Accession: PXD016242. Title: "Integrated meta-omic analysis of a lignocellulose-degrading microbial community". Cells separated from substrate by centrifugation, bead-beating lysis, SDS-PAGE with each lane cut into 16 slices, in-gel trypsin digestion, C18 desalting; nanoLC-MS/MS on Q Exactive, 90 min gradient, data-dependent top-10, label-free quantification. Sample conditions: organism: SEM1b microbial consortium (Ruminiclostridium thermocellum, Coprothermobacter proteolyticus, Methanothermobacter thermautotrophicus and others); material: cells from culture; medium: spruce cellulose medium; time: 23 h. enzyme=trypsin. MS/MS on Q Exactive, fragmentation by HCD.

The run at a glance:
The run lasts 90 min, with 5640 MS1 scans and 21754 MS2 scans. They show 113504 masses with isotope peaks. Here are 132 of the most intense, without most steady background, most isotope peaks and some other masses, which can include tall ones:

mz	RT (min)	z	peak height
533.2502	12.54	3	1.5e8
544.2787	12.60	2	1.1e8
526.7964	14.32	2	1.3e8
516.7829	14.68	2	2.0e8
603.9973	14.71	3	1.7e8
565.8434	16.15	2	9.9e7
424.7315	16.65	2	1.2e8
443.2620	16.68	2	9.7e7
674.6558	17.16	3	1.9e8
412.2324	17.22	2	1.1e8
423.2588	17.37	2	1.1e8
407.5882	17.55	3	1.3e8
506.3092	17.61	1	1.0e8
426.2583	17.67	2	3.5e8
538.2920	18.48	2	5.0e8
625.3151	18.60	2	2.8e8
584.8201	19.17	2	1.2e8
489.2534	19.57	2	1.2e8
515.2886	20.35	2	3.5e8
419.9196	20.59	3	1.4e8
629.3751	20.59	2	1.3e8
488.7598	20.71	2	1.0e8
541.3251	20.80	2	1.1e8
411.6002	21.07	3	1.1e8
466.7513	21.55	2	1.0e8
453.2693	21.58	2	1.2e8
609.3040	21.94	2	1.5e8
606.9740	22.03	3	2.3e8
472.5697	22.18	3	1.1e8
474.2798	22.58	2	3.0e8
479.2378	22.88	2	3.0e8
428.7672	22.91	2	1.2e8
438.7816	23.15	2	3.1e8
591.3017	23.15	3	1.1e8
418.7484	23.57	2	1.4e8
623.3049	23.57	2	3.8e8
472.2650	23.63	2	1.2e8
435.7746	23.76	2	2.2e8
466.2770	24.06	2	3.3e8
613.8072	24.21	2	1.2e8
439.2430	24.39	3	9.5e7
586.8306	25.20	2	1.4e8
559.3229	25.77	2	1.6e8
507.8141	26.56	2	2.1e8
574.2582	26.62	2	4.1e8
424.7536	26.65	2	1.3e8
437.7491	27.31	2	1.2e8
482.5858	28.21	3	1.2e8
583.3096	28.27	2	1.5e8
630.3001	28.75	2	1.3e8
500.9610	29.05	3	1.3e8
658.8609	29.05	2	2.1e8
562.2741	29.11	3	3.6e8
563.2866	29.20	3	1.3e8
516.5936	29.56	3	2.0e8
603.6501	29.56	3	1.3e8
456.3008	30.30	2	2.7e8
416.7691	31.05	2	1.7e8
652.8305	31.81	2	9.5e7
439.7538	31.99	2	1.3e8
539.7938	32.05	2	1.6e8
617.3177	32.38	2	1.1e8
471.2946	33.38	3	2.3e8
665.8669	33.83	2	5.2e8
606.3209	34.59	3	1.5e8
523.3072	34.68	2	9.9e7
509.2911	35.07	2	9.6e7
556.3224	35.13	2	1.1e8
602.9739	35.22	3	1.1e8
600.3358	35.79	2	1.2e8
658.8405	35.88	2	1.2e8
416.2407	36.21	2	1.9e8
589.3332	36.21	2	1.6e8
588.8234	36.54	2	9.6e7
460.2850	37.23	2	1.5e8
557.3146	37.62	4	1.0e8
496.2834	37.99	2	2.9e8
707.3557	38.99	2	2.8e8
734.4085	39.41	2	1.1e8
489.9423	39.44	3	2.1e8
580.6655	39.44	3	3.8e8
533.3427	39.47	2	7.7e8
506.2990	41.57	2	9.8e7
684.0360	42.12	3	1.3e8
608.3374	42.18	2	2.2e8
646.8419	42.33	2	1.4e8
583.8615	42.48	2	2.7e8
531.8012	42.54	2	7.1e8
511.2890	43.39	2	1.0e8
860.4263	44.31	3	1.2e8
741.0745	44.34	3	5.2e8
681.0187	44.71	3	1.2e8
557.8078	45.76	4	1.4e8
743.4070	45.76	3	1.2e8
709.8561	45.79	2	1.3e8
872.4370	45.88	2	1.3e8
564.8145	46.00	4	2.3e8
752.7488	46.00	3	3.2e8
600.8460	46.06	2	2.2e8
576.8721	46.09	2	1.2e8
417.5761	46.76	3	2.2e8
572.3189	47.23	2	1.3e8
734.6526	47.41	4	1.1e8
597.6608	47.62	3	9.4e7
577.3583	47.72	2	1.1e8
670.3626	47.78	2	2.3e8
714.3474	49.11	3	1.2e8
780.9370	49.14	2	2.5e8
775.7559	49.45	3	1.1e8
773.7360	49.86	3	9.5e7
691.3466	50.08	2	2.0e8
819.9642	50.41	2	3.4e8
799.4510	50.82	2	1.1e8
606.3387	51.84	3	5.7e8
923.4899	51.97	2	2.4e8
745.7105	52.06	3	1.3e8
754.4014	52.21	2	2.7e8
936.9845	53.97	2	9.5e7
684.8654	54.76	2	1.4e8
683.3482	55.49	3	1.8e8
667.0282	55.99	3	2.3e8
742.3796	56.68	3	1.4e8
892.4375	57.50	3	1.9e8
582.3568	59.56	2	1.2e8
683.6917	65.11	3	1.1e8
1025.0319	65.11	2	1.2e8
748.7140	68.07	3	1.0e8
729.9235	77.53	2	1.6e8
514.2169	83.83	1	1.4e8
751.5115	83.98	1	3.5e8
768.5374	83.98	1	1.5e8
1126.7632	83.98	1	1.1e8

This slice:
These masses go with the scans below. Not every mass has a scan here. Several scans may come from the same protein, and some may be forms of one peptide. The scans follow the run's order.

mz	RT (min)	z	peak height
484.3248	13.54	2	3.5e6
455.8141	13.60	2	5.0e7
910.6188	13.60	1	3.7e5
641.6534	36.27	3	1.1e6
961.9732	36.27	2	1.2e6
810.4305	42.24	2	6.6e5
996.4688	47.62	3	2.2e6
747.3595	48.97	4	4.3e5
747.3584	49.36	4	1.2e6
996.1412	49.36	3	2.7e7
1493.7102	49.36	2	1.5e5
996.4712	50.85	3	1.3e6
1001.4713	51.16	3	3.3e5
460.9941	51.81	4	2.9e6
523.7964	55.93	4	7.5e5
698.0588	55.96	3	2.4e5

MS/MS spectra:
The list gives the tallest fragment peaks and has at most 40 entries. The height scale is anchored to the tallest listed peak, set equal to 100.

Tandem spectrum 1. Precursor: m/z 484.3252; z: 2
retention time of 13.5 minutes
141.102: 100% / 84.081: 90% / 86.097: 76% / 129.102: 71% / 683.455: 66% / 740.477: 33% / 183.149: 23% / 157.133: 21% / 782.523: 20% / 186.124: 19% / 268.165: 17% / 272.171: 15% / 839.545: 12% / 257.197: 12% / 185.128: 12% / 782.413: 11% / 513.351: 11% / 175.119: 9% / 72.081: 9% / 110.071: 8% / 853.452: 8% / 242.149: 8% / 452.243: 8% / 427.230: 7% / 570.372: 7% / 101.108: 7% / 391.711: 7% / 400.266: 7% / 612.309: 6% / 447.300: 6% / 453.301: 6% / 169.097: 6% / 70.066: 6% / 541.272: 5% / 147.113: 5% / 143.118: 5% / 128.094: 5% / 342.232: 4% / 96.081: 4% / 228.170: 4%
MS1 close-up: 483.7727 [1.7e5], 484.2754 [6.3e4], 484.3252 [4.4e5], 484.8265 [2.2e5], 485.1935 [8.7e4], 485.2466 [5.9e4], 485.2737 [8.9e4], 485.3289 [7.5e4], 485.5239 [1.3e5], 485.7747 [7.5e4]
Labelled peaks:
175.119	y1 +R
272.171	y2 +P
400.266	y3 +K
513.351	y4 +I
683.455	y6 +GL
342.232	y6 2+
782.523	y7 +V
268.165	b2-NH3
257.197	a2
70.066	Imm-P
72.081	Imm-V
84.081	Imm-K-NH3
86.097	Imm-L/I
101.108	Imm-K
Potential peptides: {"K(+57.02)VGLIKPR": "about even, 40%", "(+57.02)-KVGLIKPR": "less likely, 35%"}
Localization is not certain.

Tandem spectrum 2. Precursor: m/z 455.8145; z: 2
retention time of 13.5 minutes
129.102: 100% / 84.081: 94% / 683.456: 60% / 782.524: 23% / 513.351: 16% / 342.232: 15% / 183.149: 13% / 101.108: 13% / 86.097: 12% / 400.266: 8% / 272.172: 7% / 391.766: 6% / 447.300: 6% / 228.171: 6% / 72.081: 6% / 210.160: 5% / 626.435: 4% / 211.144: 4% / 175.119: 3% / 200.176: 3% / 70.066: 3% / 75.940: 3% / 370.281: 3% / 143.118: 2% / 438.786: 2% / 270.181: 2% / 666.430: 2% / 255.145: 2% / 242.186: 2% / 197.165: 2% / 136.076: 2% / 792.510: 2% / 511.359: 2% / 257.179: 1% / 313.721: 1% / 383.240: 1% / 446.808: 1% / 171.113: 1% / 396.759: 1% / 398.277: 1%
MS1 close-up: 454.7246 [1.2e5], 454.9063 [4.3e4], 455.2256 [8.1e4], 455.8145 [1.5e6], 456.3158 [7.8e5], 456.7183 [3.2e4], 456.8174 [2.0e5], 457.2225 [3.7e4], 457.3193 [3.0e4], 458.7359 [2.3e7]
Labelled peaks:
175.119	y1 +R
272.172	y2 +P
400.266	y3 +K
513.351	y4 +I
257.179	y4 2+
626.435	y5 +L
313.721	y5 2+
683.456	y6 +G
342.232	y6 2+
782.524	y7 +V
391.766	y7 2+
228.171	b2 +KV
398.277	b4 +GL
511.359	b5 +I
255.145	y2-NH3
383.240	y3-NH3
666.430	y6-NH3
210.160	b2-H2O
211.144	b2-NH3
101.108	a1
200.176	a2
370.281	a4
446.808	parent-H2O 2+
447.300	parent-NH3 2+
143.118	internal-GL-CO
171.113	internal-GL
242.186	internal-IK
270.181	internal-VGL
70.066	Imm-P
72.081	Imm-V
84.081	Imm-K-NH3
86.097	Imm-L/I
Potential peptides: {"KVGLIKPR": "almost certain, 99%"}

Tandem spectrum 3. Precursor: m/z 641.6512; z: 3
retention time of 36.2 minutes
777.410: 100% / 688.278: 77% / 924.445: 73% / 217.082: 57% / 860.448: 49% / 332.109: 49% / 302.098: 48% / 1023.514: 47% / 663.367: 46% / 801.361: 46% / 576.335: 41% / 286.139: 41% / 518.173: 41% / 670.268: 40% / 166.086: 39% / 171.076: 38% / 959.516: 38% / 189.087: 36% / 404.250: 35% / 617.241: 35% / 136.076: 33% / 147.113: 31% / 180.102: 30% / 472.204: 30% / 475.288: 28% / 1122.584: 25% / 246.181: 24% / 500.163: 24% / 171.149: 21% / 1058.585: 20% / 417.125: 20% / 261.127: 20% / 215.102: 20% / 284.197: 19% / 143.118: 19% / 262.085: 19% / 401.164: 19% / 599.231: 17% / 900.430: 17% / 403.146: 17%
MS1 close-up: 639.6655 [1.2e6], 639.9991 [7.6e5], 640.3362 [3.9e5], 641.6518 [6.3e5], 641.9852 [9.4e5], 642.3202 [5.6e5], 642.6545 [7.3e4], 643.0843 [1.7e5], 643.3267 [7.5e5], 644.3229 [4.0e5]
Labelled peaks:
147.113	y1 +K
246.181	y2 +V
404.250	y4 +GT
475.288	y5 +A
576.335	y6 +T
663.367	y7 +S
777.410	y8 +N
924.445	y9 +M(+15.99)
1023.514	y10 +V
1122.584	y11 +V
217.082	b2 +TD
332.109	b3 +D
403.146	b4 +A
518.173	b5 +D
617.241	b6 +V
688.278	b7 +A
801.361	b8 +I
900.430	b9 +V
860.448	y9-CH4SO
959.516	y10-CH4SO
1058.585	y11-CH4SO
500.163	b5-H2O
599.231	b6-H2O
670.268	b7-H2O
189.087	a2
215.102	internal-DV
262.085	internal-M(+15.99)N
284.197	internal-VAI
286.139	internal-ADV
302.098	internal-DDA
401.164	internal-DADV
417.125	internal-DDAD
Potential peptides: {"TDDADVAIVVM(+15.99)NSTAGTVK": "almost certain, 99%"}

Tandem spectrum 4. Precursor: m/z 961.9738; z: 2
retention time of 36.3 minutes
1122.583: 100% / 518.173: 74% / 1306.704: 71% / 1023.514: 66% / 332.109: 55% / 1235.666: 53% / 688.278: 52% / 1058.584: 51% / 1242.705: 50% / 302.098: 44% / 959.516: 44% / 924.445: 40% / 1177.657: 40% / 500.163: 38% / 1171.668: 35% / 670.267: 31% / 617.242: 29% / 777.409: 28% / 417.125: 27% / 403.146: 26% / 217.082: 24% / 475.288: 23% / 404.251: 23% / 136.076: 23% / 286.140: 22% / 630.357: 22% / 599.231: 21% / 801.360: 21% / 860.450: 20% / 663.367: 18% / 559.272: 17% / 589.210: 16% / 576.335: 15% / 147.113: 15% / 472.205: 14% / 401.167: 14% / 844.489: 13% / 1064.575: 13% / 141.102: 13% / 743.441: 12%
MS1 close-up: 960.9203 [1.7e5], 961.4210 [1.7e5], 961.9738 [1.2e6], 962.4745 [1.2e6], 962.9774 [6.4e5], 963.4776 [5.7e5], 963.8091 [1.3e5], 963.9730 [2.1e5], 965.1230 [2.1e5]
Same neutral mass as scan 3, in a different charge state and at about the same time. Recurring here: that scan's y4, y5, y6, y7, y8, y9, y10 and y11.
Labelled peaks:
147.113	y1 +K
404.251	y4 +GTV
475.288	y5 +A
576.335	y6 +T
663.367	y7 +S
777.409	y8 +N
924.445	y9 +M(+15.99)
1023.514	y10 +V
1122.583	y11 +V
1235.666	y12 +I
1306.704	y13 +A
217.082	b2 +TD
332.109	b3 +D
403.146	b4 +A
518.173	b5 +D
617.242	b6 +V
688.278	b7 +A
801.360	b8 +I
860.450	y9-CH4SO
959.516	y10-CH4SO
1058.584	y11-CH4SO
1171.668	y12-CH4SO
1242.705	y13-CH4SO
500.163	b5-H2O
599.231	b6-H2O
670.267	b7-H2O
286.140	internal-ADV
302.098	internal-DDA
401.167	internal-DADV
417.125	internal-DDAD
Potential peptides: {"TDDADVAIVVM(+15.99)NSTAGTVK": "almost certain, 99%"}

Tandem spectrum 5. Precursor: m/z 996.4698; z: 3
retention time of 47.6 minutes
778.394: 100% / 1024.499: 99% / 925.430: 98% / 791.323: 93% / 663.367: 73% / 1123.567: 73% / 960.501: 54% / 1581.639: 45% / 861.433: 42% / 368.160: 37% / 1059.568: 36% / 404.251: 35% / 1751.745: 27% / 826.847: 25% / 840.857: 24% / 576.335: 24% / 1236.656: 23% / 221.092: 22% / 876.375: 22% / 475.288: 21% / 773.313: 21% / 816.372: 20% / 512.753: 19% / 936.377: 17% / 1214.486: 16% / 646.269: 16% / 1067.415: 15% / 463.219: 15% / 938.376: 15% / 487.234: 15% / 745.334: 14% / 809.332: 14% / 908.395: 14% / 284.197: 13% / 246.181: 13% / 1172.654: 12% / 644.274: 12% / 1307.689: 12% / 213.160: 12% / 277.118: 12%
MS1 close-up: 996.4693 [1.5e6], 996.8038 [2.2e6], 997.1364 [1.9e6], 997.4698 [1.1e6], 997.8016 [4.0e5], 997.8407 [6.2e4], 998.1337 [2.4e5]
Compared with scan 4, this peptide measures about 1064.45 Da heavier. Recurring here: scan 4's y4, y5, y6 and y7.
Labelled peaks:
246.181	y2 +VK
404.251	y4 +GT
475.288	y5 +A
576.335	y6 +T
663.367	y7 +S
778.394	y8 +N(+0.98)
925.430	y9 +M(+15.99)
463.219	y9 2+
1024.499	y10 +V
512.753	y10 2+
1123.567	y11 +V
1236.656	y12 +I
1307.689	y13 +A
221.092	b2 +YG
368.160	b3 +F
644.274	b5 +FE
773.313	b6 +E
936.377	b7 +Y
1581.639	b13
791.323	b13 2+
840.857	b14 2+ +V
1751.745	b15 +A
876.375	b15 2+
861.433	y9-CH4SO
908.395	y9-NH3
960.501	y10-CH4SO
1059.568	y11-CH4SO
1172.654	y12-CH4SO
213.160	internal-IV
277.118	internal-FE
284.197	internal-VAI
Potential peptides: {"YGFFEEYKTDDADVAIVVM(+15.99)N(+0.98)STAGTVK": "almost certain, 99%"}

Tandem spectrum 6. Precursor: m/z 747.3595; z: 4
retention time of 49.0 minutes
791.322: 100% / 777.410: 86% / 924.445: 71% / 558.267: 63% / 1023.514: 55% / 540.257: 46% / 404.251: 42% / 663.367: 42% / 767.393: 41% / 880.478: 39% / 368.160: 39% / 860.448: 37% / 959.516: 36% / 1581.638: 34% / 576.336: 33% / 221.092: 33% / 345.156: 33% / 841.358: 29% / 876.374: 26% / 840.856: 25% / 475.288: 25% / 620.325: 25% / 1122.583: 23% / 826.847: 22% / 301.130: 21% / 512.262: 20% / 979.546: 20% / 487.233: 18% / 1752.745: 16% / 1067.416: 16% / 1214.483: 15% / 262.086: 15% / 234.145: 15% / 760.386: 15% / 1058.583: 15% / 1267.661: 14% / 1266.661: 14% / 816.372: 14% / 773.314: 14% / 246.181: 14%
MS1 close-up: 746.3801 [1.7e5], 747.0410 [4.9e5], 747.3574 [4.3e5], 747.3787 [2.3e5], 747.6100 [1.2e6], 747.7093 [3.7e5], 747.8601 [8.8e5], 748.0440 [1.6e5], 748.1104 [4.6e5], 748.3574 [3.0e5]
Compared with scan 5, this peptide measures about 0.98 Da lighter. The peaks in common include that scan's b13 2+, b14 2+, b15 2+, y2, y4, y5, y6 and y7. Moved by the same mass, divided by the ion's charge: that scan's y8 to 777.410, y9 to 924.445, y10 to 1023.514, y10 2+ to 512.262, y11 to 1122.583.
Labelled peaks:
246.181	y2 +VK
404.251	y4 +GT
475.288	y5 +A
576.336	y6 +T
663.367	y7 +S
777.410	y8 +N
924.445	y9 +M(+15.99)
1023.514	y10 +V
512.262	y10 2+
1122.583	y11 +V
221.092	b2 +YG
368.160	b3 +F
773.314	b6 +FEE
1581.638	b13
791.322	b13 2+
840.856	b14 2+ +V
876.374	b15 2+ +A
760.386	y8-NH3
860.448	y9-CH4SO
959.516	y10-CH4SO
1058.583	y11-CH4SO
262.086	internal-M(+15.99)N
841.358	b14 2+ M+1
Potential peptides: {"YGFFEEYKTDDADVAIVVM(+15.99)NSTAGTVK": "almost certain, 99%"}

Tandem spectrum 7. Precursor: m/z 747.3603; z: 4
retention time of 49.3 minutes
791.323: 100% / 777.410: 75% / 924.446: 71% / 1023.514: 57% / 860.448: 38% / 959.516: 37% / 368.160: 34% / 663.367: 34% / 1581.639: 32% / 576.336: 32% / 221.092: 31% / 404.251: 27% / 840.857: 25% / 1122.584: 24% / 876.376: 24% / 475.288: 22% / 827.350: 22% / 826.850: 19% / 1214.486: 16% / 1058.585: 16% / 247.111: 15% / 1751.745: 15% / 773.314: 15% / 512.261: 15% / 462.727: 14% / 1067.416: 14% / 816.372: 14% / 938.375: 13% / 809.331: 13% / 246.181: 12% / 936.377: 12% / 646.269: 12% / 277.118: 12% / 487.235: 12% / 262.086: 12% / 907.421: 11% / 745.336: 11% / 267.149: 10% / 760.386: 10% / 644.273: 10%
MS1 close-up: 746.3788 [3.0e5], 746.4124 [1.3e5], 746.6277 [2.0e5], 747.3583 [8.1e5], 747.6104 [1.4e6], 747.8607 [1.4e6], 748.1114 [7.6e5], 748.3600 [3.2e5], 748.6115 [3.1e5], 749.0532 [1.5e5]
The same precursor as scan 6 and at about the same time. Recurring here: that scan's y5, y6, y7, y8, y9, y10, y10 2+ and y11.
Labelled peaks:
246.181	y2 +VK
404.251	y4 +GT
475.288	y5 +A
576.336	y6 +T
663.367	y7 +S
777.410	y8 +N
924.446	y9 +M(+15.99)
462.727	y9 2+
1023.514	y10 +V
512.261	y10 2+
1122.584	y11 +V
221.092	b2 +YG
368.160	b3 +F
644.273	b5 +FE
773.314	b6 +E
936.377	b7 +Y
1581.639	b13
791.323	b13 2+
840.857	b14 2+ +V
1751.745	b15 +A
876.376	b15 2+
760.386	y8-NH3
860.448	y9-CH4SO
907.421	y9-NH3
959.516	y10-CH4SO
1058.585	y11-CH4SO
247.111	internal-VM(+15.99)
262.086	internal-M(+15.99)N
277.118	internal-FE
Potential peptides: {"YGFFEEYKTDDADVAIVVM(+15.99)NSTAGTVK": "almost certain, 99%"}

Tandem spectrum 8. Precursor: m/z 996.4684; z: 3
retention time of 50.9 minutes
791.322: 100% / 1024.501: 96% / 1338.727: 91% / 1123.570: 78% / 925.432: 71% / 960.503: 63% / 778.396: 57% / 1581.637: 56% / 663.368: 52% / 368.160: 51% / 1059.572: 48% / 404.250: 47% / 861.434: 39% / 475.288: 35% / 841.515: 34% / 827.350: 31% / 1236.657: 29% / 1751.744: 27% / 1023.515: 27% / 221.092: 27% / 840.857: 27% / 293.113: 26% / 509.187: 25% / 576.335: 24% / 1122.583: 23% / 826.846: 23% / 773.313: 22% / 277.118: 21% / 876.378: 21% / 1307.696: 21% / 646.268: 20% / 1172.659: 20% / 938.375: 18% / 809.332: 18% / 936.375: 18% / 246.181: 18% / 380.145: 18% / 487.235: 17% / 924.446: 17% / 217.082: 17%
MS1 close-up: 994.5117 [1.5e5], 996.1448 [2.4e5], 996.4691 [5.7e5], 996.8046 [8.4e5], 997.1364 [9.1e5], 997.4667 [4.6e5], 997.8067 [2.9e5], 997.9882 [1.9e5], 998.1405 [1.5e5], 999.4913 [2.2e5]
The same precursor as scan 5, but 3 min later. Recurring here: scan 5's y6, y7, y8, y9, y10, y11, y12 and y13.
Labelled peaks:
246.181	y2 +VK
404.250	y4 +GT
475.288	y5 +A
576.335	y6 +T
663.368	y7 +S
778.396	y8 +N(+0.98)
925.432	y9 +M(+15.99)
1024.501	y10 +V
1123.570	y11 +V
1236.657	y12 +I
1307.696	y13 +A
221.092	b2 +YG
368.160	b3 +F
773.313	b6 +FEE
936.375	b7 +Y
1581.637	b13
791.322	b13 2+
840.857	b14 2+ +V
1751.744	b15 +A
876.378	b15 2+
861.434	y9-CH4SO
960.503	y10-CH4SO
1059.572	y11-CH4SO
1172.659	y12-CH4SO
217.082	internal-TD
277.118	internal-FE
293.113	internal-EY
Potential peptides: {"YGFFEEYKTDDADVAIVVM(+15.99)N(+0.98)STAGTVK": "almost certain, 99%"}

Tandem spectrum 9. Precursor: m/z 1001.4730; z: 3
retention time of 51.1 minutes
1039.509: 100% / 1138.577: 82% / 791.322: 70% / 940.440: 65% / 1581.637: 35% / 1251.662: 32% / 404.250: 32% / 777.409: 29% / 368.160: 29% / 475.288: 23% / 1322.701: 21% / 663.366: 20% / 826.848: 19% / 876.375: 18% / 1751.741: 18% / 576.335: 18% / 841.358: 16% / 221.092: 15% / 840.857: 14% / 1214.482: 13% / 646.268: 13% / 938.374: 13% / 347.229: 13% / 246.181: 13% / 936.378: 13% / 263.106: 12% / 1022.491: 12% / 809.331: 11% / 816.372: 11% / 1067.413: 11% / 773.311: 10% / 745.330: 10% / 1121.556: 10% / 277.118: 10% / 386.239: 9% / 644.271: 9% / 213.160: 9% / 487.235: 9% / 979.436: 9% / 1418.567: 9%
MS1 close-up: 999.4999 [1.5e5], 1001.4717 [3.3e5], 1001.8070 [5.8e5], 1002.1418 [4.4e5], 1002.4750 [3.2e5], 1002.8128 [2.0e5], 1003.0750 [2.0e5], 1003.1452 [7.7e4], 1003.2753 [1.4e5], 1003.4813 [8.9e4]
Relative to scan 7, this peptide measures about 15.99 Da heavier. The peaks in common include scan 7's b15, b15 2+, y2, y4, y5, y6, y7 and y8. Moved by the same mass: scan 7's y9 to 940.440, y10 to 1039.509, y11 to 1138.577.
Labelled peaks:
246.181	y2 +VK
347.229	y3 +T
404.250	y4 +G
475.288	y5 +A
576.335	y6 +T
663.366	y7 +S
777.409	y8 +N
940.440	y9 +M(+31.99)
1039.509	y10 +V
1138.577	y11 +V
1251.662	y12 +I
1322.701	y13 +A
221.092	b2 +YG
368.160	b3 +F
644.271	b5 +FE
773.311	b6 +E
936.378	b7 +Y
1581.637	b13
791.322	b13 2+
840.857	b14 2+ +V
1751.741	b15 +A
876.375	b15 2+
386.239	y4-H2O
1022.491	y10-NH3
1121.556	y11-NH3
213.160	internal-IV
263.106	internal-VM(+31.99)
277.118	internal-FE
841.358	b14 2+ M+1
Potential peptides: {"YGFFEEYKTDDADVAIVVM(+31.99)NSTAGTVK": "highly likely, 90%"}

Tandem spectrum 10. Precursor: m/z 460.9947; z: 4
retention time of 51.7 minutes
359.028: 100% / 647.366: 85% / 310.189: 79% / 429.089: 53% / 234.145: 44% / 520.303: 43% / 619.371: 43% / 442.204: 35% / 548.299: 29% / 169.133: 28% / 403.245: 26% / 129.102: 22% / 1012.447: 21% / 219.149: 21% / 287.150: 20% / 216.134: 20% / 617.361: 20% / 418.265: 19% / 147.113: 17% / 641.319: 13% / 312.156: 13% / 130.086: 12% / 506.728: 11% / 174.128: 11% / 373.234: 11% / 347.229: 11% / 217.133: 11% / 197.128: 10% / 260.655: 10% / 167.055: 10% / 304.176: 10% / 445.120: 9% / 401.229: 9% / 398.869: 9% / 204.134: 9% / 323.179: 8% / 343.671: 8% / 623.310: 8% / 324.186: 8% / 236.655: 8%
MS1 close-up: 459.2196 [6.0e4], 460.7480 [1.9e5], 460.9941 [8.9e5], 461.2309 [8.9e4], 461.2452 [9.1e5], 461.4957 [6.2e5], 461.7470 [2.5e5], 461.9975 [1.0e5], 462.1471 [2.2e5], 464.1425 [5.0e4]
Labelled peaks:
147.113	y1 +K
234.145	y2 +S
347.229	y3 +L
418.265	y4 +A
617.361	y6 +AQ
403.245	b3 +VFR
647.366	b5 +PF
324.186	b5 2+
129.102	y1-H2O
130.086	y1-NH3
216.134	y2-H2O
219.149	a2
619.371	a5
401.229	internal-FRP
548.299	internal-FRPF
Potential peptides: {"VFRPFPVDELAQALSK + an aluminium ion in place of three protons (+23.958 Da) (site open)": "about even, 40%"}

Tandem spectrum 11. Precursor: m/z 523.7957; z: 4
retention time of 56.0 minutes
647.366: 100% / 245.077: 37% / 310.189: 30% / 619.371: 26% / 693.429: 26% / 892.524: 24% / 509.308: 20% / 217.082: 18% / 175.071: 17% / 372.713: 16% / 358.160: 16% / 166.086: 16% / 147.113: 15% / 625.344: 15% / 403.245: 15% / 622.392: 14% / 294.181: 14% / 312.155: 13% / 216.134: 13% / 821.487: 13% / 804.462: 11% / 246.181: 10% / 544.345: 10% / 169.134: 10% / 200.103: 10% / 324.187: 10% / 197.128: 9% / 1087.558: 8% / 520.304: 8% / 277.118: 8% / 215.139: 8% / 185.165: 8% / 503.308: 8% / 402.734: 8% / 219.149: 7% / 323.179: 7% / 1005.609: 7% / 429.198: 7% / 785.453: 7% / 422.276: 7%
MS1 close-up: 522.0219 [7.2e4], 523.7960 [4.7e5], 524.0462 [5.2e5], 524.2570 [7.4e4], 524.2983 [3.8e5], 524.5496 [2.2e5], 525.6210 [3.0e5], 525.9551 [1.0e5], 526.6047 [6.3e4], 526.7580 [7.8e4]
Labelled peaks:
147.113	y1 +K
294.181	y2 +F
422.276	y3 +K
509.308	y4 +S
622.392	y5 +L
693.429	y6 +A
821.487	y7 +Q
892.524	y8 +A
1005.609	y9 +L
503.308	y9 2+
625.344	y11 2+ +DE
403.245	b3 +VFR
647.366	b5 +PF
324.187	b5 2+
372.713	b6 2+ +P
1087.558	b9 +VDE
804.462	y7-NH3
402.734	y7-NH3 2+
219.149	a2
619.371	a5
169.134	internal-PV-CO
197.128	internal-PV
200.103	internal-AQ
216.134	internal-SK
217.082	internal-DE-CO
245.077	internal-DE
312.155	internal-PVD
358.160	internal-DEL
429.198	internal-DELA
Potential peptides: {"VFRPFPVDELAQALSKFK": "almost certain, 99%"}

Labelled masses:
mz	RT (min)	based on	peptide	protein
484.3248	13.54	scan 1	K(+57.02)VGLIKPR (only a guess)	Pyruvate flavodoxin/ferredoxin oxidoreductase domain protein (A3DI15), if the peptide is right
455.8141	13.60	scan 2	KVGLIKPR	Pyruvate flavodoxin/ferredoxin oxidoreductase domain protein (A3DI15)
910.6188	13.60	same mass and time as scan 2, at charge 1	KVGLIKPR	Pyruvate flavodoxin/ferredoxin oxidoreductase domain protein (A3DI15)
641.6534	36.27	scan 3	TDDADVAIVVM(+15.99)NSTAGTVK	Pyruvate flavodoxin/ferredoxin oxidoreductase domain protein (A3DI15)
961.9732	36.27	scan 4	TDDADVAIVVM(+15.99)NSTAGTVK	Pyruvate flavodoxin/ferredoxin oxidoreductase domain protein (A3DI15)
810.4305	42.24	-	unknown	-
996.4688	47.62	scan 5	YGFFEEYKTDDADVAIVVM(+15.99)N(+0.98)STAGTVK	Pyruvate flavodoxin/ferredoxin oxidoreductase domain protein (A3DI15)
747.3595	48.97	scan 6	YGFFEEYKTDDADVAIVVM(+15.99)NSTAGTVK	Pyruvate flavodoxin/ferredoxin oxidoreductase domain protein (A3DI15)
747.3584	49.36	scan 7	YGFFEEYKTDDADVAIVVM(+15.99)NSTAGTVK	Pyruvate flavodoxin/ferredoxin oxidoreductase domain protein (A3DI15)
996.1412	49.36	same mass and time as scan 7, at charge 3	YGFFEEYKTDDADVAIVVM(+15.99)NSTAGTVK	Pyruvate flavodoxin/ferredoxin oxidoreductase domain protein (A3DI15)
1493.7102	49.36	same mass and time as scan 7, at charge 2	YGFFEEYKTDDADVAIVVM(+15.99)NSTAGTVK	Pyruvate flavodoxin/ferredoxin oxidoreductase domain protein (A3DI15)
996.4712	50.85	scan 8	YGFFEEYKTDDADVAIVVM(+15.99)N(+0.98)STAGTVK	Pyruvate flavodoxin/ferredoxin oxidoreductase domain protein (A3DI15)
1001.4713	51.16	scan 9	YGFFEEYKTDDADVAIVVM(+31.99)NSTAGTVK	Pyruvate flavodoxin/ferredoxin oxidoreductase domain protein (A3DI15)
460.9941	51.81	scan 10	VFRPFPVDELAQALSK + an aluminium ion in place of three protons (+23.958 Da) (site open) (only a guess)	Pyruvate flavodoxin/ferredoxin oxidoreductase domain protein (A3DI15), if the peptide is right
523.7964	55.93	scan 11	VFRPFPVDELAQALSKFK	Pyruvate flavodoxin/ferredoxin oxidoreductase domain protein (A3DI15)
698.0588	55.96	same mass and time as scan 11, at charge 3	VFRPFPVDELAQALSKFK	Pyruvate flavodoxin/ferredoxin oxidoreductase domain protein (A3DI15)

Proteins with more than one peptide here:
- Scans 2, 3, 4, 5, 6, 7, 8, 9 and 11: 4 peptides of Pyruvate flavodoxin/ferredoxin oxidoreductase domain protein (Cthe_2392, A3DI15, Acetivibrio thermocellus). These scans cover residues 251-277 and 289-314 of its 394 residues. Scans 1 and 10 may belong here too.